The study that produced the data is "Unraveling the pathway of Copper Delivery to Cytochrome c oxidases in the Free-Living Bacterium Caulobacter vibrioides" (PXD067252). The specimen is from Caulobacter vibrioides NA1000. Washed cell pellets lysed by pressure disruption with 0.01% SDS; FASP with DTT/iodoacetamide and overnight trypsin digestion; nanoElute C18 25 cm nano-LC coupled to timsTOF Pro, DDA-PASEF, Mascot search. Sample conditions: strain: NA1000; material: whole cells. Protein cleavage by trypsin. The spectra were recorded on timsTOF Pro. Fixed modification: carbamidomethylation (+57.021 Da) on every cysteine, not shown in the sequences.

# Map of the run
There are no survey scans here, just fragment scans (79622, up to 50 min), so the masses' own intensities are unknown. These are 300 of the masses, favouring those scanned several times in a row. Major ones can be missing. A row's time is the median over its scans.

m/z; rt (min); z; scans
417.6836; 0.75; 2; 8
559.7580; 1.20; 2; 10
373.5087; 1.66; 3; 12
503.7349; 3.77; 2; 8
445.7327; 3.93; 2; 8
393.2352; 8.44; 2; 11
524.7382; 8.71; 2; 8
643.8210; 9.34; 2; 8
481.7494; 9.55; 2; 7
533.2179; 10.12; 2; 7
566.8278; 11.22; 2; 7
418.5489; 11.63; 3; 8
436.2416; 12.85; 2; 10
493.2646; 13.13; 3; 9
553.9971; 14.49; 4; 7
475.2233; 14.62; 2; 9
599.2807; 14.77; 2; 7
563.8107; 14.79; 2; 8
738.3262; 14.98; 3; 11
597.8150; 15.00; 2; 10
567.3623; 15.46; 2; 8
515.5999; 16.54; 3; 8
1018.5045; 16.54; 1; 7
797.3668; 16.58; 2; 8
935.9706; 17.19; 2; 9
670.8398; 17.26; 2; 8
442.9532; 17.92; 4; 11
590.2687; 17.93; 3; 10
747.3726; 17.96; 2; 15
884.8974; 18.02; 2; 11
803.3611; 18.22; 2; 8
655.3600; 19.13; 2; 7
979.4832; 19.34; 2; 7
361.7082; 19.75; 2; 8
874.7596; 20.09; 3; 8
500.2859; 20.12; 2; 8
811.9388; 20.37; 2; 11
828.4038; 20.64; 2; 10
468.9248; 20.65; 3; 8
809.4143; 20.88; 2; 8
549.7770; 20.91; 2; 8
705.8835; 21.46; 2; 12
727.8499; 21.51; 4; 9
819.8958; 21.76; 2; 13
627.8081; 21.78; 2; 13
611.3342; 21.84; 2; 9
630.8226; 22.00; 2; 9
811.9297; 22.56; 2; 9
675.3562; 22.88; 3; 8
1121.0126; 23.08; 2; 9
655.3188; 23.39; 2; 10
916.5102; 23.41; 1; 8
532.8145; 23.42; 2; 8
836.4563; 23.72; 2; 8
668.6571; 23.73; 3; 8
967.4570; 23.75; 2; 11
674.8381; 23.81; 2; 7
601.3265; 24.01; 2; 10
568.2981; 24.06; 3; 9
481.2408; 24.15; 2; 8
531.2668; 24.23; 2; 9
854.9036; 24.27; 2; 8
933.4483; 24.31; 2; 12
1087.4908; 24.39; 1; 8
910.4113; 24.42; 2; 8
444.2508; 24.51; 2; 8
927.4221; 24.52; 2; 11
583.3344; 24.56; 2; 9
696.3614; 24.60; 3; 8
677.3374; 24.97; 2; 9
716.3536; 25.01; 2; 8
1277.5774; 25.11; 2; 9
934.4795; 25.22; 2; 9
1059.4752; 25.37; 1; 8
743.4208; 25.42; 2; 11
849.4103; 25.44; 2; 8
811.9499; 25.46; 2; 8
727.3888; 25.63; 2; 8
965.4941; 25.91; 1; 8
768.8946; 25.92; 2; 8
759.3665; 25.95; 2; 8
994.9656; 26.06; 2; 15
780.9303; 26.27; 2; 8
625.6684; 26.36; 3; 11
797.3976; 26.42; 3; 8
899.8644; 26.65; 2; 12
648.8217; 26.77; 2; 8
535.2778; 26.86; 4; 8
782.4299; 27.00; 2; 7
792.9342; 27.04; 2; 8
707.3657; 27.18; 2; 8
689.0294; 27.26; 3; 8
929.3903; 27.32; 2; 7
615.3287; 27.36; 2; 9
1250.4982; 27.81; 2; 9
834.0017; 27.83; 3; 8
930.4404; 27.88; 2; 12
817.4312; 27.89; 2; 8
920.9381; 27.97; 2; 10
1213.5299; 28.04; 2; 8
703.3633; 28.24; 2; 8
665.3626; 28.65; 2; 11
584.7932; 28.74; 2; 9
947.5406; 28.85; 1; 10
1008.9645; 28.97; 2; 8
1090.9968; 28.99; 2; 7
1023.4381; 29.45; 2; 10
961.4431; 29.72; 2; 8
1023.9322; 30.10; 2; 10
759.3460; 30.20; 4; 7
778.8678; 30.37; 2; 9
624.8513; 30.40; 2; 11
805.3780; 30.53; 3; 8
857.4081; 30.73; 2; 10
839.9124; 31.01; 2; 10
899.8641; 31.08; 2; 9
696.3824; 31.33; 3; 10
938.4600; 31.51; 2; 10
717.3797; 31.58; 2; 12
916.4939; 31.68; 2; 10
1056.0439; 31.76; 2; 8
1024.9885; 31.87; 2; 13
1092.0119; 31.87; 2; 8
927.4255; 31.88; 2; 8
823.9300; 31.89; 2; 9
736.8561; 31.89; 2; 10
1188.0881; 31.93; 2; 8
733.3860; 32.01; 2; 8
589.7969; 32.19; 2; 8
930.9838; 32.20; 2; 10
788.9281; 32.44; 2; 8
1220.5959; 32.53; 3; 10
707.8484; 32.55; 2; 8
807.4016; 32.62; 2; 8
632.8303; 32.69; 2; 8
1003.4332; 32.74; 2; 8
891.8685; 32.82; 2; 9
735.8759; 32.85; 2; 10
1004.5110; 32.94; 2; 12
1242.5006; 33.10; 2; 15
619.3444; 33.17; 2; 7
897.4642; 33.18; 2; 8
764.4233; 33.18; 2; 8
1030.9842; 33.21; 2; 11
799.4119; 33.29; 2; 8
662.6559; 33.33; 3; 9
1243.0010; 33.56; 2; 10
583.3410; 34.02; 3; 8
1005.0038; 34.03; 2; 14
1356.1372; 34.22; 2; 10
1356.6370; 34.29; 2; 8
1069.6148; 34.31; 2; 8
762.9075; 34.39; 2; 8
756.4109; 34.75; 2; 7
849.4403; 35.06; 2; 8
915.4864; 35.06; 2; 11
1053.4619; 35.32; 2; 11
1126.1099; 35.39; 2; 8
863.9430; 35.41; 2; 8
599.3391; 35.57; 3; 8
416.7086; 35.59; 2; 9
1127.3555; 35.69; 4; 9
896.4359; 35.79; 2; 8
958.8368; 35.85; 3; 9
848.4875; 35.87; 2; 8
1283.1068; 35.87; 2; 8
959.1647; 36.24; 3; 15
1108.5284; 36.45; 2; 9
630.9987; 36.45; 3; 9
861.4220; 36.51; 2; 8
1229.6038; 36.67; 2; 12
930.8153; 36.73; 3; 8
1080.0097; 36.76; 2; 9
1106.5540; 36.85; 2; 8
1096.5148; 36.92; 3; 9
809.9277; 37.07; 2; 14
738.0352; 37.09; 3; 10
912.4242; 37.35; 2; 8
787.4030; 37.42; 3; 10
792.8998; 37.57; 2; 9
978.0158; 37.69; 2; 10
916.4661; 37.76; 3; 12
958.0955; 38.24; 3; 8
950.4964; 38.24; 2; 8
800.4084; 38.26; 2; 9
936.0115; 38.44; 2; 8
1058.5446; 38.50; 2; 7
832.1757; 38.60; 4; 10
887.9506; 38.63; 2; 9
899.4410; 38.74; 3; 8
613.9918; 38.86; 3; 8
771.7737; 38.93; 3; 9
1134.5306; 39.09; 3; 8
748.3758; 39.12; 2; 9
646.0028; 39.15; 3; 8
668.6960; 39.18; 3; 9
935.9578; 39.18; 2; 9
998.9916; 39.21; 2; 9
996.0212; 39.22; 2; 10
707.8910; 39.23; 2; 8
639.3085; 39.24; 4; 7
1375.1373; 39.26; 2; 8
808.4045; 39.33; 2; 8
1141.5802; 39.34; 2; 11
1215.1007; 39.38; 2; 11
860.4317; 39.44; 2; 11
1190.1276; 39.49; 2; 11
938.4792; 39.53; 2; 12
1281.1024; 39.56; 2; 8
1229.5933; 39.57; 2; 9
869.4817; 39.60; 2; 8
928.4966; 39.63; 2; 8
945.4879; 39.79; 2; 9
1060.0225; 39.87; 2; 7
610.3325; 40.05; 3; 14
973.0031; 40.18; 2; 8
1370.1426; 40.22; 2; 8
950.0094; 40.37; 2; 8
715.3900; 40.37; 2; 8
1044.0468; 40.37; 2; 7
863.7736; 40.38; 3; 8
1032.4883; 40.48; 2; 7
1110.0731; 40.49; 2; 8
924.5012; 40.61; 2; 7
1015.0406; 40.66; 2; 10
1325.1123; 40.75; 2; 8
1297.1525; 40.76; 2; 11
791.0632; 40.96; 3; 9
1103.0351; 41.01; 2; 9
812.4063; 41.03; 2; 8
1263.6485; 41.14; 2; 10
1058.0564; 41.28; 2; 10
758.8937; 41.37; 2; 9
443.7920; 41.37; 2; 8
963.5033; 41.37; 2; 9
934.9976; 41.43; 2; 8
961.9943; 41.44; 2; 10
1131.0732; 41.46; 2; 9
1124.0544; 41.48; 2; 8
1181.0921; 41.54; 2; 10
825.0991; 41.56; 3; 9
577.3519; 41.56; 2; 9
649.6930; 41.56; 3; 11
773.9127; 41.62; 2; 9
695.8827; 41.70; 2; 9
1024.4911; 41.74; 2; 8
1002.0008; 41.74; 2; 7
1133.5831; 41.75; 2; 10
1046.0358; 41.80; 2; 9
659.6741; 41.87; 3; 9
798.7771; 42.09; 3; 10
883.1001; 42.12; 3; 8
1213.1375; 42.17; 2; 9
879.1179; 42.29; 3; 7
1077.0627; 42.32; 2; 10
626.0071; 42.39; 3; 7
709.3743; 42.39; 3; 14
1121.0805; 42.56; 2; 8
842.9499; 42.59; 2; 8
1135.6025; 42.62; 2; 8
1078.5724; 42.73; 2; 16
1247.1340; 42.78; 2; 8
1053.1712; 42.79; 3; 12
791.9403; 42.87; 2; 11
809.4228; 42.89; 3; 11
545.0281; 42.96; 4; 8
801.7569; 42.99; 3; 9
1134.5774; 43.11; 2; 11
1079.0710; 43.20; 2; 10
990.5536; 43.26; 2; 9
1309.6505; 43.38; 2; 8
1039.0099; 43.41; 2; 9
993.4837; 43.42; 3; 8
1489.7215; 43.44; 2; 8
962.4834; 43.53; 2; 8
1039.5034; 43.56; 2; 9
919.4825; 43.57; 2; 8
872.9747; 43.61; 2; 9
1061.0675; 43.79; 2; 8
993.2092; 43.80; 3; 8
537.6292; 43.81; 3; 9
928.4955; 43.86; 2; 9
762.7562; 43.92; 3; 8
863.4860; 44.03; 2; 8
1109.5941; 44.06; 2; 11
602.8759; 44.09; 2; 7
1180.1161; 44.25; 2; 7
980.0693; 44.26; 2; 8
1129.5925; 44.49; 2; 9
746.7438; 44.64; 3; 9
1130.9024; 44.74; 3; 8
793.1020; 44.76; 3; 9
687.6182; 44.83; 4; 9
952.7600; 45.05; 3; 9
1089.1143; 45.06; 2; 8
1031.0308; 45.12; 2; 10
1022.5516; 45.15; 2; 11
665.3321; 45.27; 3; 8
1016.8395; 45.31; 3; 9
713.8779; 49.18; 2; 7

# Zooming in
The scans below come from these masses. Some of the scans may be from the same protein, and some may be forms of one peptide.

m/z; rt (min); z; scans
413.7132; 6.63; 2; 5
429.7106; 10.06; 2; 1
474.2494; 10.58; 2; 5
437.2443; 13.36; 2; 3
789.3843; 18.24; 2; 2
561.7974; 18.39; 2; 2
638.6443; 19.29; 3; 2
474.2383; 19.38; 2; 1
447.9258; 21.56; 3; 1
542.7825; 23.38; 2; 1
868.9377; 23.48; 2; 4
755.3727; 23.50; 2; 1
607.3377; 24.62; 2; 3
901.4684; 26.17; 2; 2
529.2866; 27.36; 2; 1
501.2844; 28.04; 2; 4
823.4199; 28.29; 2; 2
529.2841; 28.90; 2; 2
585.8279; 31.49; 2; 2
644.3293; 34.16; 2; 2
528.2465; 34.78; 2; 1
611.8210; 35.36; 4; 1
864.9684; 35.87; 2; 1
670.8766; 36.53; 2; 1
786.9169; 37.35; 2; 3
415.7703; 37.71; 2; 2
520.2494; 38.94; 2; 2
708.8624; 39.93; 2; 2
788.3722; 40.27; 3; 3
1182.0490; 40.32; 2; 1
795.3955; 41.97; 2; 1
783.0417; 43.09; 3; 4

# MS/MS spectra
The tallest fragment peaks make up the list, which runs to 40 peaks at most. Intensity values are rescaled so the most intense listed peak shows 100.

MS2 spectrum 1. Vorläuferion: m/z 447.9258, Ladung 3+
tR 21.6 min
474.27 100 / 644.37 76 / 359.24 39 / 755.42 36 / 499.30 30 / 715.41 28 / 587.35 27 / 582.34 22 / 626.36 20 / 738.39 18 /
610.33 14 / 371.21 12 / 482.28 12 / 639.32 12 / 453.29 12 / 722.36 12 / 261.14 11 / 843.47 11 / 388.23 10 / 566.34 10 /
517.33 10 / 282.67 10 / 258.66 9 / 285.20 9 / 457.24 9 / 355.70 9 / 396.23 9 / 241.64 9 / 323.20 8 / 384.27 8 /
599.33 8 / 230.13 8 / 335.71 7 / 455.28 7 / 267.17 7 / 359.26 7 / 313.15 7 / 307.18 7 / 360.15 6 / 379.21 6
Ions assigned:
| m/z | ion |
|---|---|
| 359.24 | y3+ |
| 474.27 | y4+ |
| 587.35 | y5+ |
| 644.37 | y6+ |
| 715.41 | y7+ |
| 843.47 | y8+ |
| 285.20 | b2+ |
| 384.27 | b3+ |
| 499.30 | b4+ |
| 755.42 | b7+ |
| 457.24 | y4-NH3+ |
| 626.36 | y6-H2O+ |
| 482.28 | b4-NH3+ |
| 241.64 | b4-NH3++ |
| 610.33 | b5-NH3+ |
| 738.39 | b7-NH3+ |
Possible peptides:
  KRVDQAGLDLAR - firm
Protein: Intermediate filament-like cell shape determinant creS (creS, A0A0H3CD98)

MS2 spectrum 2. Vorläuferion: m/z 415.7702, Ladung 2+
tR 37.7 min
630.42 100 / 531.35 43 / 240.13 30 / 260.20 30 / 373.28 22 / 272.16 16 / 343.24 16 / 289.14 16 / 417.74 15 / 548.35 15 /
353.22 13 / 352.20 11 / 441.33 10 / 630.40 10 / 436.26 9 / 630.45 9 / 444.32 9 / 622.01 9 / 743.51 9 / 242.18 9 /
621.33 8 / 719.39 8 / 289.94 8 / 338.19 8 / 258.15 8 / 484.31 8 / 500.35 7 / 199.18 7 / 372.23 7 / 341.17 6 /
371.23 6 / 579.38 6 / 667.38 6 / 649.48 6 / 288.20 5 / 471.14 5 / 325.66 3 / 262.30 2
Ions assigned:
| m/z | ion |
|---|---|
| 260.20 | y2+ |
| 373.28 | y3+ |
| 444.32 | y4+ |
| 531.35 | y5+ |
| 630.42 | y6+ |
| 743.51 | y7+ |
| 258.15 | internal-VSA |
| 272.16 | internal-SAI |
| 371.23 | internal-IVSA |
Possible peptides:
  SIVSAILK - firm
Protein: Single domain receiver protein CleC (cleC, A0A0H3CBT5)

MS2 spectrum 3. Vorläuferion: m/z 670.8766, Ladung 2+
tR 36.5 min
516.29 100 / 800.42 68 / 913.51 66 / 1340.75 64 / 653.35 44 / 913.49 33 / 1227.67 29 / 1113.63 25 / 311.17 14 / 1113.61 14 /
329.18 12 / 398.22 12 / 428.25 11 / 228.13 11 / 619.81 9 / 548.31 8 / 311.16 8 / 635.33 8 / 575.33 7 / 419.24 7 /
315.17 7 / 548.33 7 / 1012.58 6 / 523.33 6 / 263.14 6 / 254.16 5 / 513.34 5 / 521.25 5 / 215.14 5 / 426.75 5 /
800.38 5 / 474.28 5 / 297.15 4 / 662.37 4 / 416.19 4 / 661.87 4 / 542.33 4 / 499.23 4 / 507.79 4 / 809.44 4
Ions assigned:
| m/z | ion |
|---|---|
| 263.14 | y2+ |
| 419.24 | y3+ |
| 516.29 | y4+ |
| 653.35 | y5+ |
| 800.42 | y6+ |
| 913.51 | y7+ |
| 1012.58 | y8+ |
| 1113.63 | y9+ |
| 1227.67 | y10+ |
| 228.13 | b2+ |
| 428.25 | b4+ |
| 548.31 | y9-H2O++ |
| 311.17 | b3-H2O+ |
| 662.37 | parent-NH3++ |
| 1340.75 | parent+ |
| 254.16 | internal-PR |
| 315.17 | internal-NTV |
Possible peptides:
  INTVIFHPRPF - firm
Protein: Single domain receiver protein CleC (cleC, A0A0H3CBT5)

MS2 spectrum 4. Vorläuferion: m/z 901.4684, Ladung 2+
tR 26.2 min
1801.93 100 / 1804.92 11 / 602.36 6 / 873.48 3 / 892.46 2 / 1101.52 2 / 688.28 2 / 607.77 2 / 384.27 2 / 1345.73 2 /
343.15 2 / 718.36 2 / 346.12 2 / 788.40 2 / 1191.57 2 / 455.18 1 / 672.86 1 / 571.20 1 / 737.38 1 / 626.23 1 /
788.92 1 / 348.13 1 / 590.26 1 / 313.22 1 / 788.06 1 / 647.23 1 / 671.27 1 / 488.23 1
Ions assigned:
| m/z | ion |
|---|---|
| 602.36 | y5+ |
| 873.48 | y8+ |
| 672.86 | y12++ |
| 737.38 | y13++ |
| 688.28 | b7+ |
| 384.27 | y3-H2O+ |
| 892.46 | parent-H2O++ |
| 1801.93 | parent+ |
Possible peptides:
  AGVTEDDLKGVDAEVKR - good
Protein: Pyruvate dehydrogenase E1 component subunit alpha (pdhA, A0A0H3C8U6)

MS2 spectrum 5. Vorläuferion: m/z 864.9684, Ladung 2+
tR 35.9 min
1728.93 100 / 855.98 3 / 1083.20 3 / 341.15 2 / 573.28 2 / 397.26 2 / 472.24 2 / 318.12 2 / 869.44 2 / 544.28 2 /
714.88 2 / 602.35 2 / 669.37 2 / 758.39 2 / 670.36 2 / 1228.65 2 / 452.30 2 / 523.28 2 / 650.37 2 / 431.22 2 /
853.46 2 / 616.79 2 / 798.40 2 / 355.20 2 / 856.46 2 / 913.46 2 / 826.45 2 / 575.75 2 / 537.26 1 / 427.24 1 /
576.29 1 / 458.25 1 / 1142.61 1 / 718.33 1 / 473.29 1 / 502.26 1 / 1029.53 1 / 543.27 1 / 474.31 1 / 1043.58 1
Ions assigned:
| m/z | ion |
|---|---|
| 473.29 | y4+ |
| 602.35 | y5+ |
| 1043.58 | y10+ |
| 431.22 | b4+ |
| 502.26 | b5+ |
| 573.28 | b6+ |
| 826.45 | y8-NH3+ |
| 855.98 | parent-H2O++ |
| 856.46 | parent-NH3++ |
Possible peptides:
  LTSEAALAEGALEAARR - good
Protein: Intermediate filament-like cell shape determinant creS (creS, A0A0H3CD98)

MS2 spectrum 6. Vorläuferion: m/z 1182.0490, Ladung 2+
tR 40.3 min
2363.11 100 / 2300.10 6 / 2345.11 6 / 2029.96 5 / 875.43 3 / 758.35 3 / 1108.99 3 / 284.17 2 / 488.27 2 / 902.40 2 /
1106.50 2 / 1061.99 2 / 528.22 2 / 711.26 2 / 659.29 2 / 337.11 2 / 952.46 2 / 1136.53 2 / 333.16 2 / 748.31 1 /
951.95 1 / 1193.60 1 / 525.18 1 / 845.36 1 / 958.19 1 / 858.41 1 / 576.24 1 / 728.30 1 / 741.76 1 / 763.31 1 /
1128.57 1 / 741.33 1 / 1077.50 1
Ions assigned:
| m/z | ion |
|---|---|
| 284.17 | y2+ |
| 902.40 | y8+ |
| 1128.57 | y10+ |
| 951.95 | y17++ |
| 333.16 | b3+ |
| 576.24 | b5+ |
| 875.43 | b8+ |
| 1106.50 | b10+ |
| 1108.99 | b20++ |
| 528.22 | y4-H2O+ |
| 728.30 | y6-H2O+ |
| 659.29 | b6-H2O+ |
| 758.35 | b7-H2O+ |
| 858.41 | b8-NH3+ |
| 2363.11 | parent+ |
Possible peptides:
  NFAQDTVVCAEILGVEADM[Oxidation]HK - good
Protein: Deoxyhypusine synthase-like protein (CC_0359, Q9AB72)

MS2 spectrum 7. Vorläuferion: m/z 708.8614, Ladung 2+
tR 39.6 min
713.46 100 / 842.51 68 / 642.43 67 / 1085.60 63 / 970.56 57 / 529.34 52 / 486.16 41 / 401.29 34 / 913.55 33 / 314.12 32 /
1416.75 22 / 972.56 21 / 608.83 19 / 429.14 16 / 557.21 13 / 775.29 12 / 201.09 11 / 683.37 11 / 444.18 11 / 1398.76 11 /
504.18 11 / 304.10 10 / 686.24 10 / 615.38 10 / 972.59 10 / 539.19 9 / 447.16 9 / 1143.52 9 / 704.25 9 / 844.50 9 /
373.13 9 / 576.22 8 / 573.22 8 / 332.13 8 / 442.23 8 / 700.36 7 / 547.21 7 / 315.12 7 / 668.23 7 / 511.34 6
Ions assigned:
| m/z | ion |
|---|---|
| 401.29 | y3+ |
| 529.34 | y4+ |
| 642.43 | y5+ |
| 713.46 | y6+ |
| 842.51 | y7+ |
| 913.55 | y8+ |
| 970.56 | y9+ |
| 1085.60 | y10+ |
| 608.83 | y11++ |
| 201.09 | b2+ |
| 332.13 | b3+ |
| 447.16 | b4+ |
| 504.18 | b5+ |
| 704.25 | b7+ |
| 775.29 | b8+ |
| 511.34 | y4-H2O+ |
| 314.12 | b3-H2O+ |
| 429.14 | b4-H2O+ |
| 486.16 | b5-H2O+ |
| 557.21 | b6-H2O+ |
| 686.24 | b7-H2O+ |
| 700.36 | parent-NH3++ |
| 304.10 | internal-MDG |
Possible peptides:
  EAMDGAEALQILR - firm
Protein: Single domain receiver protein CleC (cleC, A0A0H3CBT5)

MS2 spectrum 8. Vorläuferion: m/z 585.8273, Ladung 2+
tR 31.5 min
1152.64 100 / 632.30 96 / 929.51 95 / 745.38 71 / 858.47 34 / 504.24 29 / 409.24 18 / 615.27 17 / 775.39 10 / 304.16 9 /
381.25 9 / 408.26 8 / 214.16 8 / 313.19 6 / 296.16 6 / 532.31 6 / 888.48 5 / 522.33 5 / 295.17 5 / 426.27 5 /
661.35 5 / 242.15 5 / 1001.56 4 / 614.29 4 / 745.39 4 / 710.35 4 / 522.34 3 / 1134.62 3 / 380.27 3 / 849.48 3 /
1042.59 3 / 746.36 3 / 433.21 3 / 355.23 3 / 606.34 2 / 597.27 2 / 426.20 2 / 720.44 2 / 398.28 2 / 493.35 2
Ions assigned:
| m/z | ion |
|---|---|
| 304.16 | y2+ |
| 433.21 | y3+ |
| 504.24 | y4+ |
| 632.30 | y5+ |
| 745.38 | y6+ |
| 858.47 | y7+ |
| 929.51 | y8+ |
| 1042.59 | y9+ |
| 242.15 | b2+ |
| 313.19 | b3+ |
| 426.27 | b4+ |
| 614.29 | y5-H2O+ |
| 615.27 | y5-NH3+ |
| 295.17 | b3-H2O+ |
| 296.16 | b3-NH3+ |
| 408.26 | b4-H2O+ |
| 409.24 | b4-NH3+ |
| 522.33 | b5-NH3+ |
| 720.44 | b7-H2O+ |
| 849.48 | b8-H2O+ |
| 214.16 | a2+ |
| 398.28 | a4+ |
| 355.23 | internal-LIQ |
Possible peptides:
  QIALIQAEER - firm
Protein: Intermediate filament-like cell shape determinant creS (creS, A0A0H3CD98)

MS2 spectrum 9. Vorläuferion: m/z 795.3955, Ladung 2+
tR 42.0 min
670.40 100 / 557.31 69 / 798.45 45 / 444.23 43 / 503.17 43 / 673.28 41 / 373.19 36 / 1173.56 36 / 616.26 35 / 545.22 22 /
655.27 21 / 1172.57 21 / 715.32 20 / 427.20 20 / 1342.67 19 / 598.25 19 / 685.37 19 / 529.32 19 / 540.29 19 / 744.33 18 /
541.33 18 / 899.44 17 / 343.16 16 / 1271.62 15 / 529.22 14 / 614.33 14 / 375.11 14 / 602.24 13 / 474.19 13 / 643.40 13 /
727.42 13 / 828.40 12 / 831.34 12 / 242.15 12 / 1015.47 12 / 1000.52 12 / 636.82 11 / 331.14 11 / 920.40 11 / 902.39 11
Ions assigned:
| m/z | ion |
|---|---|
| 920.40 | y11+ |
| 242.15 | b2+ |
| 373.19 | b3+ |
| 444.23 | b4+ |
| 557.31 | b5+ |
| 670.40 | b6+ |
| 727.42 | b7+ |
| 798.45 | b8+ |
| 1000.52 | b10+ |
| 1172.57 | b12+ |
| 1271.62 | b13+ |
| 1342.67 | b14+ |
| 902.39 | y11-H2O+ |
| 1015.47 | y12-H2O+ |
| 427.20 | b4-NH3+ |
| 540.29 | b5-NH3+ |
| 529.32 | a5+ |
| 331.14 | internal-QMA |
| 343.16 | internal-GDVA |
| 375.11 | internal-SDGD |
Possible peptides:
  LQMALLGASDGDVAASA - firm
Protein: Intermediate filament-like cell shape determinant creS (creS, A0A0H3CD98)

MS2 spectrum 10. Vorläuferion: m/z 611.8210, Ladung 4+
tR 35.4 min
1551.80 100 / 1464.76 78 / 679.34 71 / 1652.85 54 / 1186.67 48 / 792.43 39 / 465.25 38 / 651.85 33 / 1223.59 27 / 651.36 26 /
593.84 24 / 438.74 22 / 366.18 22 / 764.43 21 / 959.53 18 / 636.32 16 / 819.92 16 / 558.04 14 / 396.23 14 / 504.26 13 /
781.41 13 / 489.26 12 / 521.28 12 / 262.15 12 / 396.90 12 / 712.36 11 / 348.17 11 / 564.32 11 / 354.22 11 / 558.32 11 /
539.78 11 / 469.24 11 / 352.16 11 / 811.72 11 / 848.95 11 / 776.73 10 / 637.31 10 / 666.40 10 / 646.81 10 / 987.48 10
Ions assigned:
| m/z | ion |
|---|---|
| 521.28 | y4+ |
| 636.32 | y5+ |
| 959.53 | y8+ |
| 558.32 | y9++ |
| 1186.67 | y10+ |
| 593.84 | y10++ |
| 396.23 | y10+++ |
| 651.36 | y11++ |
| 1464.76 | y12+ |
| 1551.80 | y13+ |
| 1652.85 | y14+ |
| 465.25 | b4+ |
| 564.32 | b5+ |
| 679.34 | b6+ |
| 792.43 | b7+ |
| 504.26 | y4-NH3+ |
| 764.43 | a7+ |
| 348.17 | internal-VEH-H2O |
| 352.16 | internal-HVD |
| 366.18 | internal-VEH |
Possible peptides:
  VVEHVDITSYDARPIIDSMRK - firm
Protein: Deoxyhypusine synthase-like protein (CC_0359, Q9AB72)

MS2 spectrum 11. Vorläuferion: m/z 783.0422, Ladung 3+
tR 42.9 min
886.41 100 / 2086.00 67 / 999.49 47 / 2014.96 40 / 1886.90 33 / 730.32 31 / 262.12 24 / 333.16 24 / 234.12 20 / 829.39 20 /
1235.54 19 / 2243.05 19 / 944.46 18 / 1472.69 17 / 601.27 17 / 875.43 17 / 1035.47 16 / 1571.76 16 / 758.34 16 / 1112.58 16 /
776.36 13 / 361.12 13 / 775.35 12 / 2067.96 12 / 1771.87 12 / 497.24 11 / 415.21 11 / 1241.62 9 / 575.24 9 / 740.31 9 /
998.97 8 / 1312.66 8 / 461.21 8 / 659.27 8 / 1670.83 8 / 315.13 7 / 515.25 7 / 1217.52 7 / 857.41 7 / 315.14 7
Compared with scan 6, this peptide measures about 15.98 Da lighter. Shared peaks include scan 6's b3+ and b8+. Moved by the same mass: that scan's y8+ to 886.41, y10+ to 1112.58.
Ions assigned:
| m/z | ion |
|---|---|
| 415.21 | y3+ |
| 601.27 | y5+ |
| 730.32 | y6+ |
| 829.39 | y7+ |
| 886.41 | y8+ |
| 999.49 | y9+ |
| 1112.58 | y10+ |
| 1241.62 | y11+ |
| 1312.66 | y12+ |
| 1472.69 | y13+ |
| 1571.76 | y14+ |
| 1670.83 | y15+ |
| 1771.87 | y16+ |
| 1886.90 | y17+ |
| 2014.96 | y18+ |
| 2086.00 | y19+ |
| 262.12 | b2+ |
| 333.16 | b3+ |
| 461.21 | b4+ |
| 776.36 | b7+ |
| 875.43 | b8+ |
| 1035.47 | b9+ |
| 1235.54 | b11+ |
| 998.97 | y18-H2O++ |
| 315.14 | b3-H2O+ |
| 857.41 | b8-H2O+ |
| 1217.52 | b11-H2O+ |
| 234.12 | a2+ |
| 361.12 | internal-CAE |
Possible peptides:
  NFAQDTVVCAEILGVEADMHK - firm
Protein: Deoxyhypusine synthase-like protein (CC_0359, Q9AB72)

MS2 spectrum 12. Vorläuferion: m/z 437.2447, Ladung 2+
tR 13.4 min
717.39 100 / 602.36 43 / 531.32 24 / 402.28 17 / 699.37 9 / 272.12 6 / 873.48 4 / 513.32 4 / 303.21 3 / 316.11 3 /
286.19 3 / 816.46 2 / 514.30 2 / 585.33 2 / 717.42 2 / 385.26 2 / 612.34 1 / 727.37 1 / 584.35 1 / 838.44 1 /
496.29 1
Ions assigned:
| m/z | ion |
|---|---|
| 303.21 | y2+ |
| 402.28 | y3+ |
| 531.32 | y4+ |
| 602.36 | y5+ |
| 717.39 | y6+ |
| 816.46 | y7+ |
| 272.12 | b3+ |
| 699.37 | b7+ |
| 286.19 | y2-NH3+ |
| 385.26 | y3-NH3+ |
| 513.32 | y4-H2O+ |
| 514.30 | y4-NH3+ |
| 584.35 | y5-H2O+ |
| 585.33 | y5-NH3+ |
| 873.48 | parent+ |
| 316.11 | internal-DAE |
Possible peptides:
  GVDAEVKR - firm
Protein: Pyruvate dehydrogenase E1 component subunit alpha (pdhA, A0A0H3C8U6)

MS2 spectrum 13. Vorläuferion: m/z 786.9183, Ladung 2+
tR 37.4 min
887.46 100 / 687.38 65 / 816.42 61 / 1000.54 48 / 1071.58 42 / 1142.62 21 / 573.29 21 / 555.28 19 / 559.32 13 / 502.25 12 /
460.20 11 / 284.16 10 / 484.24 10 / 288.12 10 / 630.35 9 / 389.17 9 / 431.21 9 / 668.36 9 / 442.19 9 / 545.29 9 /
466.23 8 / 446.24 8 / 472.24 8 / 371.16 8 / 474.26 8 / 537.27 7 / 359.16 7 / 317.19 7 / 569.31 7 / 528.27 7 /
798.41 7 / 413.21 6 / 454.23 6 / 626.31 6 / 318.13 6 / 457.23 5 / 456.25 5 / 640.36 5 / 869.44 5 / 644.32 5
Against scan 5, this peptide measures about 156.10 Da lighter. Recurring here: scan 5's b4+, b5+ and b6+. Shifted by that mass: that scan's y4+ to 317.19 (y3+ here), y5+ to 446.24 (y4+ here), y10+ to 887.46 (y9+ here).
Ions assigned:
| m/z | ion |
|---|---|
| 317.19 | y3+ |
| 446.24 | y4+ |
| 559.32 | y5+ |
| 630.35 | y6+ |
| 687.38 | y7+ |
| 816.42 | y8+ |
| 887.46 | y9+ |
| 1000.54 | y10+ |
| 1071.58 | y11+ |
| 1142.62 | y12+ |
| 431.21 | b4+ |
| 502.25 | b5+ |
| 573.29 | b6+ |
| 798.41 | y8-H2O+ |
| 869.44 | y9-H2O+ |
| 284.16 | b3-H2O+ |
| 413.21 | b4-H2O+ |
| 484.24 | b5-H2O+ |
| 555.28 | b6-H2O+ |
| 668.36 | b7-H2O+ |
| 474.26 | a5+ |
| 545.29 | a6+ |
| 288.12 | internal-SEA |
| 318.13 | internal-TSE |
| 359.16 | internal-SEAA |
| 389.17 | internal-TSEA |
Possible peptides:
  LTSEAALAEGALEAAR - firm
Protein: Intermediate filament-like cell shape determinant creS (creS, A0A0H3CD98)

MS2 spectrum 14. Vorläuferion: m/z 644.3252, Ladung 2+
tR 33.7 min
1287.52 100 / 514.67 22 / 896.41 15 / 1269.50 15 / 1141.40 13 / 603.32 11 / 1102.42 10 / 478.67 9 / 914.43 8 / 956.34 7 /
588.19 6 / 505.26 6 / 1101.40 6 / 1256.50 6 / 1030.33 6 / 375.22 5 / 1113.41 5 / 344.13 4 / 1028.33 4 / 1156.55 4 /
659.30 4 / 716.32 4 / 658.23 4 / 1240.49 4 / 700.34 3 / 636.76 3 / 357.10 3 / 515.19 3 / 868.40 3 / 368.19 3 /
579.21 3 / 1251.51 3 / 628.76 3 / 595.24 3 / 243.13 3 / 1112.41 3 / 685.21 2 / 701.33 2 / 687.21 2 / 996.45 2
Ions assigned:
| m/z | ion |
|---|---|
| 659.30 | b7+ |
| 716.32 | b8+ |
| 914.43 | b10+ |
| 1156.55 | b12+ |
| 243.13 | y2-H2O+ |
| 896.41 | b10-H2O+ |
| 505.26 | b11-H2O++ |
Possible peptides:
  SGEKDAAGPTLEI - good
Protein: Single domain receiver protein CleC (cleC, A0A0H3CBT5)

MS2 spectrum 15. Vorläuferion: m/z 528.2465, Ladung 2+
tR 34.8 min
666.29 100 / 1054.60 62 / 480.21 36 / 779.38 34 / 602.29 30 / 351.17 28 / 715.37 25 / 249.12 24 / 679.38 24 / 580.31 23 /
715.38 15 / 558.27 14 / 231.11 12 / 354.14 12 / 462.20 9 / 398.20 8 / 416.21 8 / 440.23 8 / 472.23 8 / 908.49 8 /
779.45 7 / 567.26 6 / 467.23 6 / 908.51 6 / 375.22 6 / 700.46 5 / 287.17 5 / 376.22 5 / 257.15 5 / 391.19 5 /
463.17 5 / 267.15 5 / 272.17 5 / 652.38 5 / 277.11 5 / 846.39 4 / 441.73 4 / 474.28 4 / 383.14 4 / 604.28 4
Ions assigned:
| m/z | ion |
|---|---|
| 351.17 | y3+ |
| 480.21 | y4+ |
| 666.29 | y5+ |
| 779.38 | y6+ |
| 287.17 | y3-CH4SO+ |
| 416.21 | y4-CH4SO+ |
| 462.20 | y4-H2O+ |
| 602.29 | y5-CH4SO+ |
| 715.38 | y6-CH4SO+ |
| 558.27 | b4-H2O+ |
| 249.12 | a2+ |
Possible peptides:
  EFIWEM[Oxidation]GK - firm
Protein: Deoxyhypusine synthase-like protein (CC_0359, Q9AB72)

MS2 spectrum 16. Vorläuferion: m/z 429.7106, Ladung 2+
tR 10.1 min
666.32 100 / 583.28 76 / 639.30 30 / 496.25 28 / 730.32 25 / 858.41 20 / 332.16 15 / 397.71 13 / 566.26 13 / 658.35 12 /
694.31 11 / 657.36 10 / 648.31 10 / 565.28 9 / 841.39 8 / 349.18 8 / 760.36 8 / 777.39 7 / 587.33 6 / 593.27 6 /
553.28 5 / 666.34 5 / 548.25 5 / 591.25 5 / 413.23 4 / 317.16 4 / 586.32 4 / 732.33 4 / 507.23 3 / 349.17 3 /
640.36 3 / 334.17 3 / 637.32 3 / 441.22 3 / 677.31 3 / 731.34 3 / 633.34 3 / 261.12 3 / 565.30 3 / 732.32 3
Ions assigned:
| m/z | ion |
|---|---|
| 349.18 | y3+ |
| 496.25 | y4+ |
| 583.28 | y5+ |
| 730.32 | y6+ |
| 332.16 | y3-NH3+ |
| 565.28 | y5-H2O+ |
| 566.26 | y5-NH3+ |
| 666.32 | y6-CH4SO+ |
| 397.71 | parent-CH4SO++ |
| 858.41 | parent+ |
Possible peptides:
  KM[Oxidation]SFSSR - firm
Protein: Deoxyhypusine synthase-like protein (CC_0359, Q9AB72)

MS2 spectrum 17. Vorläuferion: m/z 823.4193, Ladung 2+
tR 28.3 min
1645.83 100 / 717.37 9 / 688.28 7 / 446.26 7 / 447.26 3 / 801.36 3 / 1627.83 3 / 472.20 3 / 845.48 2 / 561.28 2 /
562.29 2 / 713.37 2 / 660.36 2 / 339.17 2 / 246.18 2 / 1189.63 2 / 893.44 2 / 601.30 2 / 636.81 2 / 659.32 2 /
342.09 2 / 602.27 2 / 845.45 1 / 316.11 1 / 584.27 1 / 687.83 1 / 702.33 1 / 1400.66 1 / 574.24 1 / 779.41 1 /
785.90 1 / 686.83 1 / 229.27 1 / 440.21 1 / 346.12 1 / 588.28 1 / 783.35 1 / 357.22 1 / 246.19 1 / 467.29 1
Compared with scan 4, the neutral mass is about 156.10 Da lighter. Shared peaks include that scan's b7+. Shifted by that mass, divided by the ion's charge: that scan's y5+ to 446.26 (y4+ here), y8+ to 717.37 (y7+ here), y13++ to 659.32 (y12++ here).
Ions assigned:
| m/z | ion |
|---|---|
| 246.18 | y2+ |
| 446.26 | y4+ |
| 561.28 | y5+ |
| 660.36 | y6+ |
| 717.37 | y7+ |
| 845.48 | y8+ |
| 659.32 | y12++ |
| 688.28 | b7+ |
| 801.36 | b8+ |
| 1400.66 | b14+ |
| 357.22 | y3-H2O+ |
| 440.21 | b5-H2O+ |
| 783.35 | b8-H2O+ |
| 1645.83 | parent+ |
| 316.11 | internal-DAE |
| 346.12 | internal-TED |
Possible peptides:
  AGVTEDDLKGVDAEVK - firm
Protein: Pyruvate dehydrogenase E1 component subunit alpha (pdhA, A0A0H3C8U6)

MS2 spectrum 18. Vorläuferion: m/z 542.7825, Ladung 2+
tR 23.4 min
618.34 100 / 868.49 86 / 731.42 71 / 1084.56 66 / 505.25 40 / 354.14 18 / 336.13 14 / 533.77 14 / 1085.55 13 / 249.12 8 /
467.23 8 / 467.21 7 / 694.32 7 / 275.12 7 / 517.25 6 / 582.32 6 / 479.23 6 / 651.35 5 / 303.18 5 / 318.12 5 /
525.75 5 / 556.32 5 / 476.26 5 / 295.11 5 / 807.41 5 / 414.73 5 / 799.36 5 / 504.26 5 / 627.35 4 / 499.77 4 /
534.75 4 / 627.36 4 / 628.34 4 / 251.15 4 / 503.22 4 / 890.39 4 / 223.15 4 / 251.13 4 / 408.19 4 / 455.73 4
Ions assigned:
| m/z | ion |
|---|---|
| 505.25 | y4+ |
| 618.34 | y5+ |
| 731.42 | y6+ |
| 868.49 | y7+ |
| 354.14 | b3+ |
| 467.23 | b4+ |
| 651.35 | b6+ |
| 455.73 | b8++ |
| 318.12 | y2-NH3+ |
| 336.13 | b3-H2O+ |
| 533.77 | parent-H2O++ |
| 1084.56 | parent+ |
Possible peptides:
  SEHLLAVCR - firm
Protein: WbqC-like family protein (CCNA_02951, A0A0H3CBX5)

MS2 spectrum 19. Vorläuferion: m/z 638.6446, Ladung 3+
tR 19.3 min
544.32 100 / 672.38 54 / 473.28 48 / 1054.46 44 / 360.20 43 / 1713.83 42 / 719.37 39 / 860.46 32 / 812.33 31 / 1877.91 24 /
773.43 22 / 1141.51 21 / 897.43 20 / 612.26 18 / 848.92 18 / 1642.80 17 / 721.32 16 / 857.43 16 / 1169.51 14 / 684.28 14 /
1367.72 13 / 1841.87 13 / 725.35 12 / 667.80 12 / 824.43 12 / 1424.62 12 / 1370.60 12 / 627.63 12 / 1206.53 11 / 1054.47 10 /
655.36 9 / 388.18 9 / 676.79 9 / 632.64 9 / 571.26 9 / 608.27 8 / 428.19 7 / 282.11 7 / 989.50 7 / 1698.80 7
Ions assigned:
| m/z | ion |
|---|---|
| 360.20 | y3+ |
| 473.28 | y4+ |
| 544.32 | y5+ |
| 672.38 | y6+ |
| 773.43 | y7+ |
| 860.46 | y8+ |
| 989.50 | y9+ |
| 1367.72 | y12+ |
| 1642.80 | y14+ |
| 1713.83 | y15+ |
| 857.43 | y15++ |
| 684.28 | b6+ |
| 812.33 | b7+ |
| 1054.46 | b9+ |
| 1141.51 | b10+ |
| 571.26 | b10++ |
| 1370.60 | b12+ |
| 721.32 | b13++ |
| 655.36 | y6-NH3+ |
| 848.92 | y15-NH3++ |
| 676.79 | b12-H2O++ |
| 1424.62 | b13-NH3+ |
| 632.64 | parent-H2O+++ |
| 388.18 | internal-STQA |
Possible peptides:
  AEAM[Oxidation]QHQIESTQAIGQR - good
  SEAMQHQIESTQAIGQR - speculative
Protein: Intermediate filament-like cell shape determinant creS (creS, A0A0H3CD98)

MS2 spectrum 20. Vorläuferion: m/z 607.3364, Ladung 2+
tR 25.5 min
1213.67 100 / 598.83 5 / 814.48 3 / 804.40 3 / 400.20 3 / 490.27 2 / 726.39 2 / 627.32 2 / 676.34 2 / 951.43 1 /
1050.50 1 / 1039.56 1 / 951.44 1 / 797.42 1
Ions assigned:
| m/z | ion |
|---|---|
| 814.48 | y7+ |
| 400.20 | b4+ |
| 627.32 | b6+ |
| 726.39 | b7+ |
| 797.42 | b8+ |
| 1039.56 | b10+ |
| 598.83 | parent-NH3++ |
| 1213.67 | parent+ |
Possible peptides:
  RAGDLNVALER - good
Protein: Intermediate filament-like cell shape determinant creS (creS, A0A0H3CD98)
Likely also present: VYM[Oxidation]QADAPFR, 2+, precursor 607.29. Ions: y4+ 490.27, y6+ 676.34, y7+ 804.40, y8+ 951.43

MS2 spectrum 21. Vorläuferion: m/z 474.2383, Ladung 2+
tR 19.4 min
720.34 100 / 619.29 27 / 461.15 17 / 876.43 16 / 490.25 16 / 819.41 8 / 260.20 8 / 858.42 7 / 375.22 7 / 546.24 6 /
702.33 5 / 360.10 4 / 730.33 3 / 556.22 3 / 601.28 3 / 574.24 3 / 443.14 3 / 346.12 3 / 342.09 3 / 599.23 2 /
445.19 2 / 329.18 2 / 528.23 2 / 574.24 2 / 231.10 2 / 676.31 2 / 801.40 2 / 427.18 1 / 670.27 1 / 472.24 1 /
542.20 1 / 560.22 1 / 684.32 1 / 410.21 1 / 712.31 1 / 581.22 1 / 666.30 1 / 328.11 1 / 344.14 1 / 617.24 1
Ions assigned:
| m/z | ion |
|---|---|
| 260.20 | y2+ |
| 375.22 | y3+ |
| 490.25 | y4+ |
| 619.29 | y5+ |
| 720.34 | y6+ |
| 819.41 | y7+ |
| 410.21 | y7++ |
| 876.43 | y8+ |
| 329.18 | b4+ |
| 472.24 | y4-H2O+ |
| 601.28 | y5-H2O+ |
| 702.33 | y6-H2O+ |
| 801.40 | y7-H2O+ |
| 858.42 | y8-H2O+ |
| 670.27 | b7-H2O+ |
| 231.10 | internal-TE |
| 328.11 | internal-TED-H2O |
| 342.09 | internal-EDD-H2O |
| 344.14 | internal-DDL |
| 346.12 | internal-TED |
| 360.10 | internal-EDD |
| 445.19 | internal-VTED |
| 461.15 | internal-TEDD |
Possible peptides:
  AGVTEDDLK - firm
Protein: Pyruvate dehydrogenase E1 component subunit alpha (pdhA, A0A0H3C8U6)

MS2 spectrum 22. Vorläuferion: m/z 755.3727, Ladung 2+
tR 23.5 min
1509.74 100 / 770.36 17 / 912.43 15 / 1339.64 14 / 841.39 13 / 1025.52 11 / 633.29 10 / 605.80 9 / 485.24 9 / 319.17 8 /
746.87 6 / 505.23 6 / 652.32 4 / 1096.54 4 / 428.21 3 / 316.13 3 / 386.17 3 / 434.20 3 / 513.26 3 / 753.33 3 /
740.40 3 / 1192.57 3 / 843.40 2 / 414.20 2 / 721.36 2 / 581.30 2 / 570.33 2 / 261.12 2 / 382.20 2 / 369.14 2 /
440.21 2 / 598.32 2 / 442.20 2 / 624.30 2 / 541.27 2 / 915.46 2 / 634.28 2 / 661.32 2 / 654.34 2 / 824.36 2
Ions assigned:
| m/z | ion |
|---|---|
| 319.17 | y3+ |
| 434.20 | y4+ |
| 505.23 | y5+ |
| 633.29 | y6+ |
| 770.36 | y7+ |
| 841.39 | y8+ |
| 912.43 | y9+ |
| 1025.52 | y10+ |
| 513.26 | y10++ |
| 1096.54 | y11+ |
| 605.80 | y12++ |
| 1339.64 | y13+ |
| 414.20 | b4+ |
| 485.24 | b5+ |
| 598.32 | b6+ |
| 740.40 | b8+ |
| 753.33 | y7-NH3+ |
| 824.36 | y8-NH3+ |
| 1192.57 | y12-H2O+ |
| 661.32 | y13-H2O++ |
| 581.30 | b6-NH3+ |
| 652.32 | b7-NH3+ |
| 746.87 | parent-NH3++ |
| 1509.74 | parent+ |
| 428.21 | internal-ENAL |
Possible peptides:
  AVENALAAHQADSGR - firm
Protein: Intermediate filament-like cell shape determinant creS (creS, A0A0H3CD98)

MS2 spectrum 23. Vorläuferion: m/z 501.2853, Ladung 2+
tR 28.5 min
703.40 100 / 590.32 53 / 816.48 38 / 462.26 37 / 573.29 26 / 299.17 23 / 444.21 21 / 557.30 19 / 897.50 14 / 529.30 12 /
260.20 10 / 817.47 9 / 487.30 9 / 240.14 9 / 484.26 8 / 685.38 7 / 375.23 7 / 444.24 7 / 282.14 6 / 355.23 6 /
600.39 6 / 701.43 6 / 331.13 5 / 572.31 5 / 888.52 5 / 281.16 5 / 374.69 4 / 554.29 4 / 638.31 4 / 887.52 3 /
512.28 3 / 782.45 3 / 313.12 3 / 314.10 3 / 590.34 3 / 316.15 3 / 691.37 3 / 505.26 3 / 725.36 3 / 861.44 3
Ions assigned:
| m/z | ion |
|---|---|
| 260.20 | y2+ |
| 375.23 | y3+ |
| 462.26 | y4+ |
| 590.32 | y5+ |
| 703.40 | y6+ |
| 816.48 | y7+ |
| 887.52 | y8+ |
| 299.17 | b3+ |
| 444.24 | y4-H2O+ |
| 572.31 | y5-H2O+ |
| 573.29 | y5-NH3+ |
| 281.16 | b3-H2O+ |
| 282.14 | b3-NH3+ |
| 313.12 | internal-QSD-H2O |
| 316.15 | internal-SDL |
| 331.13 | internal-QSD |
| 444.21 | internal-LQSD |
Possible peptides:
  NALLQSDLK - firm
Protein: Intermediate filament-like cell shape determinant creS (creS, A0A0H3CD98)

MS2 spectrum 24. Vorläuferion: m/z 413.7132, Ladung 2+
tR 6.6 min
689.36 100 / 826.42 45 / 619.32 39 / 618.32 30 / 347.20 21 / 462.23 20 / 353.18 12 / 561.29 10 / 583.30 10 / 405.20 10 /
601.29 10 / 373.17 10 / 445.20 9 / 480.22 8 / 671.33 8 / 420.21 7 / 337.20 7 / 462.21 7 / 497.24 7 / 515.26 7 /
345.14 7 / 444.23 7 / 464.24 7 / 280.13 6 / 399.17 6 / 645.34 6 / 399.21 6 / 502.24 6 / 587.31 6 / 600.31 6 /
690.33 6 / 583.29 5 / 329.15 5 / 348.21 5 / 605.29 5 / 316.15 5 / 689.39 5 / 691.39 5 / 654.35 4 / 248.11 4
Ions assigned:
| m/z | ion |
|---|---|
| 462.23 | y4+ |
| 561.29 | y5+ |
| 618.32 | y6+ |
| 689.36 | y7+ |
| 480.22 | b5+ |
| 444.23 | y4-H2O+ |
| 445.20 | y4-NH3+ |
| 600.31 | y6-H2O+ |
| 601.29 | y6-NH3+ |
| 671.33 | y7-H2O+ |
| 248.11 | b3-H2O+ |
| 462.21 | b5-H2O+ |
| 405.20 | parent-NH3++ |
| 826.42 | parent+ |
| 316.15 | internal-VDT |
Possible peptides:
  HAGVDTAR - firm
Protein: Intermediate filament-like cell shape determinant creS (creS, A0A0H3CD98)

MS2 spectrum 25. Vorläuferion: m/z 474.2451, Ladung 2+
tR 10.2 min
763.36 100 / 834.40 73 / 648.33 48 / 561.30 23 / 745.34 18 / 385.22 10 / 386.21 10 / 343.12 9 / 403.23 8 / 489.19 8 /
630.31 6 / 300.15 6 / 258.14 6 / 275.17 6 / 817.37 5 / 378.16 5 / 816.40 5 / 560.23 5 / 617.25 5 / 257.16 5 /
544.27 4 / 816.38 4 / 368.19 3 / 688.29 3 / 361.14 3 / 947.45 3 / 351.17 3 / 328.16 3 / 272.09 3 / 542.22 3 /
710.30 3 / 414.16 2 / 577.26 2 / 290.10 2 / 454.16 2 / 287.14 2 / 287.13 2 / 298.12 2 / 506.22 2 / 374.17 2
Ions assigned:
| m/z | ion |
|---|---|
| 275.17 | y2+ |
| 403.23 | y3+ |
| 561.30 | y5+ |
| 648.33 | y6+ |
| 763.36 | y7+ |
| 834.40 | y8+ |
| 300.15 | b3+ |
| 257.16 | y2-H2O+ |
| 258.14 | y2-NH3+ |
| 385.22 | y3-H2O+ |
| 386.21 | y3-NH3+ |
| 544.27 | y5-NH3+ |
| 816.38 | y8-H2O+ |
| 817.37 | y8-NH3+ |
| 272.09 | internal-DSS-H2O |
| 290.10 | internal-DSS |
| 328.16 | internal-AQQ |
| 361.14 | internal-ADSS |
| 374.17 | internal-SSAQ |
Possible peptides:
  LADSSAQQK - firm
Protein: Intermediate filament-like cell shape determinant creS (creS, A0A0H3CD98)

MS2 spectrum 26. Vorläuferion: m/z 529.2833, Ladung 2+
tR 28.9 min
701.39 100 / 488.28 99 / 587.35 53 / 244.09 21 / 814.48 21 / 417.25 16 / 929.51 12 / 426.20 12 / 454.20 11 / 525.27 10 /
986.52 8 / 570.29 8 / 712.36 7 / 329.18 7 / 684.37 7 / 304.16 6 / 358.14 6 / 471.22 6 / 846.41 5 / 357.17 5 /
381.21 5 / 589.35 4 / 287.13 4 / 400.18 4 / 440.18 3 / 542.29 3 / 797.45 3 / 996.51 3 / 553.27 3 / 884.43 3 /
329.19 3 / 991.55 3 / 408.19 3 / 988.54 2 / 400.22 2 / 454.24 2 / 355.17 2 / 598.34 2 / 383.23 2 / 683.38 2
Relative to scan 20, this peptide measures about 156.11 Da lighter. Recurring here: that scan's y7+. Shifted by that mass: scan 20's b4+ to 244.09 (b3+ here), b6+ to 471.22 (b5+ here), b7+ to 570.29 (b6+ here).
Ions assigned:
| m/z | ion |
|---|---|
| 304.16 | y2+ |
| 417.25 | y3+ |
| 488.28 | y4+ |
| 587.35 | y5+ |
| 701.39 | y6+ |
| 814.48 | y7+ |
| 929.51 | y8+ |
| 986.52 | y9+ |
| 244.09 | b3+ |
| 357.17 | b4+ |
| 471.22 | b5+ |
| 570.29 | b6+ |
| 287.13 | y2-NH3+ |
| 400.22 | y3-NH3+ |
| 683.38 | y6-H2O+ |
| 684.37 | y6-NH3+ |
| 797.45 | y7-NH3+ |
| 454.20 | b5-NH3+ |
| 553.27 | b6-NH3+ |
| 542.29 | a6+ |
| 400.18 | internal-GDLN |
Possible peptides:
  AGDLNVALER - firm
Protein: Intermediate filament-like cell shape determinant creS (creS, A0A0H3CD98)

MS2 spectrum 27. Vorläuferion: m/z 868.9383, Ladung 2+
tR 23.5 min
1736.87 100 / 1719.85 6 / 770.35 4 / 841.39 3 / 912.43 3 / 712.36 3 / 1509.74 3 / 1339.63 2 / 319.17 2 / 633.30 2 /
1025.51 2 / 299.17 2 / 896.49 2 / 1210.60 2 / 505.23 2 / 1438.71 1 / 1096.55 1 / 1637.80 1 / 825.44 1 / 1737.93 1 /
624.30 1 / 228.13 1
Compared with scan 22, this peptide measures about 227.13 Da heavier. The peaks in common include that scan's y5+, y6+, y7+, y8+, y9+, y10+, y11+ and y13+. Moved by the same mass: that scan's b5+ to 712.36 (b7+ here), b6+ to 825.44 (b8+ here).
Ions assigned:
| m/z | ion |
|---|---|
| 319.17 | y3+ |
| 505.23 | y5+ |
| 633.30 | y6+ |
| 770.35 | y7+ |
| 841.39 | y8+ |
| 912.43 | y9+ |
| 1025.51 | y10+ |
| 1096.55 | y11+ |
| 1210.60 | y12+ |
| 1339.63 | y13+ |
| 1438.71 | y14+ |
| 1509.74 | y15+ |
| 1637.80 | y16+ |
| 228.13 | b2+ |
| 299.17 | b3+ |
| 712.36 | b7+ |
| 825.44 | b8+ |
| 896.49 | b9+ |
| 624.30 | b6-NH3+ |
| 1736.87 | parent+ |
Possible peptides:
  VQAVENALAAHQADSGR - firm
Protein: Intermediate filament-like cell shape determinant creS (creS, A0A0H3CD98)

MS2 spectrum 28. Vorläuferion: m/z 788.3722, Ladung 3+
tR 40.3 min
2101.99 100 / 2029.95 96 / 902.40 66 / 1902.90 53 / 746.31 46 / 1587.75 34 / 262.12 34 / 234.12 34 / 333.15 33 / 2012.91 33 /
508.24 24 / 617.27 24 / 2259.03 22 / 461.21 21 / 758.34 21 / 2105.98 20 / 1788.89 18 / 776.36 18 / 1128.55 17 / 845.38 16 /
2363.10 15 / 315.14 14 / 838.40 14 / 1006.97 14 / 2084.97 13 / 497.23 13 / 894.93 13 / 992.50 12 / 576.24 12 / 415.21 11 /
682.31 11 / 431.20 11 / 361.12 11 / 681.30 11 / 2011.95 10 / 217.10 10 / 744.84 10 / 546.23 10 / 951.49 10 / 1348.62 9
The same neutral mass as scan 6, in a different charge state and at about the same time. Recurring here: that scan's b3+, b5+, y8+ and y10+.
Ions assigned:
| m/z | ion |
|---|---|
| 431.20 | y3+ |
| 546.23 | y4+ |
| 617.27 | y5+ |
| 746.31 | y6+ |
| 845.38 | y7+ |
| 902.40 | y8+ |
| 508.24 | y9++ |
| 1128.55 | y10+ |
| 744.84 | y13++ |
| 1587.75 | y14+ |
| 1902.90 | y17+ |
| 2101.99 | y19+ |
| 262.12 | b2+ |
| 333.15 | b3+ |
| 461.21 | b4+ |
| 576.24 | b5+ |
| 776.36 | b7+ |
| 1348.62 | b12+ |
| 838.40 | y8-CH4SO+ |
| 951.49 | y9-CH4SO+ |
| 2012.91 | y18-H2O+ |
| 1006.97 | y18-H2O++ |
| 2084.97 | y19-NH3+ |
| 315.14 | b3-H2O+ |
| 758.34 | b7-H2O+ |
| 234.12 | a2+ |
| 2363.10 | parent+ |
| 361.12 | internal-CAE |
Possible peptides:
  NFAQDTVVCAEILGVEADM[Oxidation]HK - firm
Protein: Deoxyhypusine synthase-like protein (CC_0359, Q9AB72)

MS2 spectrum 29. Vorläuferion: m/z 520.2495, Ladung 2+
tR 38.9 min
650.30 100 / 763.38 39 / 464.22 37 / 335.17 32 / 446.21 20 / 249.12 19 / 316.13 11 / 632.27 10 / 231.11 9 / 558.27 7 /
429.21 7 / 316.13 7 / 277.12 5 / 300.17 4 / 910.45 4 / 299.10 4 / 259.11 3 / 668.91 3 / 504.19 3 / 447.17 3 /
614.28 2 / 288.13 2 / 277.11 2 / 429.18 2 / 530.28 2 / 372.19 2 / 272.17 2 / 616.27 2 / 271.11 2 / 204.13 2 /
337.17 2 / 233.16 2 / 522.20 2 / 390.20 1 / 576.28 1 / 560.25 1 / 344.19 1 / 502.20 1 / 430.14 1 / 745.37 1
Relative to scan 15, the neutral mass is about 15.99 Da lighter. Shifted by that mass: scan 15's y3+ to 335.17, y4+ to 464.22, y5+ to 650.30, y6+ to 763.38.
Ions assigned:
| m/z | ion |
|---|---|
| 204.13 | y2+ |
| 335.17 | y3+ |
| 464.22 | y4+ |
| 650.30 | y5+ |
| 763.38 | y6+ |
| 910.45 | y7+ |
| 277.12 | b2+ |
| 390.20 | b3+ |
| 576.28 | b4+ |
| 446.21 | y4-H2O+ |
| 745.37 | y6-H2O+ |
| 259.11 | b2-H2O+ |
| 372.19 | b3-H2O+ |
| 558.27 | b4-H2O+ |
| 249.12 | a2+ |
| 272.17 | internal-IW-CO |
| 288.13 | internal-WE-CO |
| 300.17 | internal-IW |
| 316.13 | internal-WE |
| 429.21 | internal-IWE |
| 447.17 | internal-WEM |
| 504.19 | internal-WEMG |
| 560.25 | internal-IWEM |
Possible peptides:
  EFIWEMGK - firm
Protein: Deoxyhypusine synthase-like protein (CC_0359, Q9AB72)

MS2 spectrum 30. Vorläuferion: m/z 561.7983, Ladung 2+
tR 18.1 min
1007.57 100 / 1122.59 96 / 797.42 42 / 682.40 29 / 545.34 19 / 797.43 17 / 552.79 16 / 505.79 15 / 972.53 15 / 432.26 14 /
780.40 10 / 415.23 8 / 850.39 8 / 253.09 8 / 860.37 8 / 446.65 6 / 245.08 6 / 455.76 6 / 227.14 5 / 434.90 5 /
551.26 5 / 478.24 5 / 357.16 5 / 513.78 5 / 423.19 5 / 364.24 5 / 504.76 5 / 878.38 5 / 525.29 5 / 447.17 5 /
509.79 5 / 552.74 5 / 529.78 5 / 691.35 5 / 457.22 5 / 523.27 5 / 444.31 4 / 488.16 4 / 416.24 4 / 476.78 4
Ions assigned:
| m/z | ion |
|---|---|
| 432.26 | y3+ |
| 545.34 | y4+ |
| 682.40 | y5+ |
| 797.43 | y6+ |
| 455.76 | y7++ |
| 1007.57 | y8+ |
| 691.35 | b6+ |
| 415.23 | y3-NH3+ |
| 780.40 | y6-NH3+ |
| 423.19 | b4-H2O+ |
| 552.79 | parent-H2O++ |
| 1122.59 | parent+ |
Possible peptides:
  DPIDHIKER - firm
Protein: Pyruvate dehydrogenase E1 component subunit alpha (pdhA, A0A0H3C8U6)

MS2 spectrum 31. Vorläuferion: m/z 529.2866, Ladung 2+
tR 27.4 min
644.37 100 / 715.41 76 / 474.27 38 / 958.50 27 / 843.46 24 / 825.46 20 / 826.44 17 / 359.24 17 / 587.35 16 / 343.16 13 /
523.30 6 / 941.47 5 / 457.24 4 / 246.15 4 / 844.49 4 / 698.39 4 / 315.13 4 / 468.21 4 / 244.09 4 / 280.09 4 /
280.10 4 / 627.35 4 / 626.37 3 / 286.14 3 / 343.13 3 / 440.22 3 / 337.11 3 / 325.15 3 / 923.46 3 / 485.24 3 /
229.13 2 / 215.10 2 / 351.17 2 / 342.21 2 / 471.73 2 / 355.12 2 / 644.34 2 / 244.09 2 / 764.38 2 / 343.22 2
Against scan 1, this peptide measures about 284.20 Da lighter. Recurring here: scan 1's y3+, y4+, y5+, y6+, y7+ and y8+. Shifted by that mass: scan 1's b4+ to 215.10 (b2+ here).
Ions assigned:
| m/z | ion |
|---|---|
| 246.15 | y2+ |
| 359.24 | y3+ |
| 474.27 | y4+ |
| 587.35 | y5+ |
| 644.37 | y6+ |
| 715.41 | y7+ |
| 843.46 | y8+ |
| 958.50 | y9+ |
| 215.10 | b2+ |
| 343.16 | b3+ |
| 229.13 | y2-NH3+ |
| 342.21 | y3-NH3+ |
| 457.24 | y4-NH3+ |
| 626.37 | y6-H2O+ |
| 627.35 | y6-NH3+ |
| 698.39 | y7-NH3+ |
| 825.46 | y8-H2O+ |
| 826.44 | y8-NH3+ |
| 941.47 | y9-NH3+ |
| 325.15 | b3-H2O+ |
| 244.09 | internal-DQ |
| 286.14 | internal-GLD |
| 315.13 | internal-DQA |
Possible peptides:
  VDQAGLDLAR - firm
Protein: Intermediate filament-like cell shape determinant creS (creS, A0A0H3CD98)

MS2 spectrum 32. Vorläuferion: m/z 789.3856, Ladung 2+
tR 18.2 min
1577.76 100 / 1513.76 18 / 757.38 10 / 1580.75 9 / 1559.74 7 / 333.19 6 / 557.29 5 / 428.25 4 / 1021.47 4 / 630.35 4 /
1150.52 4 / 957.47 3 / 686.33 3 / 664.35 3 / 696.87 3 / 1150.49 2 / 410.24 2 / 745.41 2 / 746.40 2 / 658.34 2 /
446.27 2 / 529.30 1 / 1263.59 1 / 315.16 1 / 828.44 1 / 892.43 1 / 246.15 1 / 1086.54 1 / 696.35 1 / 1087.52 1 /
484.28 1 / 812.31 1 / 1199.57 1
Ions assigned:
| m/z | ion |
|---|---|
| 246.15 | y2+ |
| 333.19 | y3+ |
| 446.27 | y4+ |
| 745.41 | y7+ |
| 892.43 | y8+ |
| 1021.47 | y9+ |
| 1150.52 | y10+ |
| 1263.59 | y11+ |
| 696.35 | y12++ |
| 315.16 | b3+ |
| 428.25 | b4+ |
| 557.29 | b5+ |
| 686.33 | b6+ |
| 957.47 | y9-CH4SO+ |
| 664.35 | y12-CH4SO++ |
| 410.24 | b4-H2O+ |
| 529.30 | a5+ |
| 658.34 | a6+ |
| 757.38 | parent-CH4SO++ |
| 1577.76 | parent+ |
Possible peptides:
  ADKLEEM[Oxidation]NGQISAR - firm
Protein: Intermediate filament-like cell shape determinant creS (creS, A0A0H3CD98)

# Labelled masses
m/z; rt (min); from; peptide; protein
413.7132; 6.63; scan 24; HAGVDTAR; creS
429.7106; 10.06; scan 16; KM[Oxidation]SFSSR; CC_0359
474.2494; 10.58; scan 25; LADSSAQQK; creS
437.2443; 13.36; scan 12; GVDAEVKR; pdhA
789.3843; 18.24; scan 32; ADKLEEM[Oxidation]NGQISAR; creS
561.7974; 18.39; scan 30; DPIDHIKER; pdhA
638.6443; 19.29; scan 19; AEAM[Oxidation]QHQIESTQAIGQR; creS
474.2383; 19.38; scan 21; AGVTEDDLK; pdhA
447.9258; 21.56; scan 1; KRVDQAGLDLAR; creS
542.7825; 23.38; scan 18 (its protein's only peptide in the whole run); SEHLLAVCR; WbqC-like family protein (A0A0H3CBX5) (rests on one peptide)
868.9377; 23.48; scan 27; VQAVENALAAHQADSGR; creS
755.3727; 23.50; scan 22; AVENALAAHQADSGR; creS
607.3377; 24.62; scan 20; RAGDLNVALER; creS
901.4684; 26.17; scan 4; AGVTEDDLKGVDAEVKR; pdhA
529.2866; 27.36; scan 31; VDQAGLDLAR; creS
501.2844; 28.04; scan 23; NALLQSDLK; creS
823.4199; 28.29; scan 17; AGVTEDDLKGVDAEVK; pdhA
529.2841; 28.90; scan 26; AGDLNVALER; creS
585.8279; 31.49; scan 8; QIALIQAEER; creS
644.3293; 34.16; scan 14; SGEKDAAGPTLEI; cleC
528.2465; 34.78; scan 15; EFIWEM[Oxidation]GK; CC_0359
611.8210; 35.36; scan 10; VVEHVDITSYDARPIIDSMRK; CC_0359
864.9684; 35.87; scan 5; LTSEAALAEGALEAARR; creS
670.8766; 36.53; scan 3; INTVIFHPRPF; cleC
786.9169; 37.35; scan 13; LTSEAALAEGALEAAR; creS
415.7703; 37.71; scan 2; SIVSAILK; cleC
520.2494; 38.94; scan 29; EFIWEMGK; CC_0359
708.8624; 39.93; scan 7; EAMDGAEALQILR; cleC
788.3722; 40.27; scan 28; NFAQDTVVCAEILGVEADM[Oxidation]HK; CC_0359
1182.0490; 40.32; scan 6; NFAQDTVVCAEILGVEADM[Oxidation]HK; CC_0359
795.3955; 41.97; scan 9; LQMALLGASDGDVAASA; creS
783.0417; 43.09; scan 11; NFAQDTVVCAEILGVEADMHK; CC_0359

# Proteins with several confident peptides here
- Scans 1, 5, 8, 9, 13, 19, 20, 22, 23, 24, 25, 26, 27, 31 and 32: 15 peptides of Intermediate filament-like cell shape determinant creS (creS, A0A0H3CD98). These scans cover residues 25-41, 100-109, 148-156, 218-229, 248-264, 294-316, 321-331, 350-357, 420-436 and 441-457 of its 457 residues.
- Scans 2, 3, 7 and 14: 4 peptides of Single domain receiver protein CleC (cleC, A0A0H3CBT5). These scans cover residues 21-28, 37-49, 124-134 and 160-172 of its 172 residues.
- Scans 4, 12, 17, 21 and 30: 5 peptides of Pyruvate dehydrogenase E1 component subunit alpha (pdhA, A0A0H3C8U6). These scans cover residues 285-293 and 297-313 of its 343 residues.
- Scans 6, 10, 11, 15, 16, 28 and 29: 4 peptides of Deoxyhypusine synthase-like protein (CC_0359, Q9AB72). These scans cover residues 34-60, 182-189 and 275-295 of its 367 residues.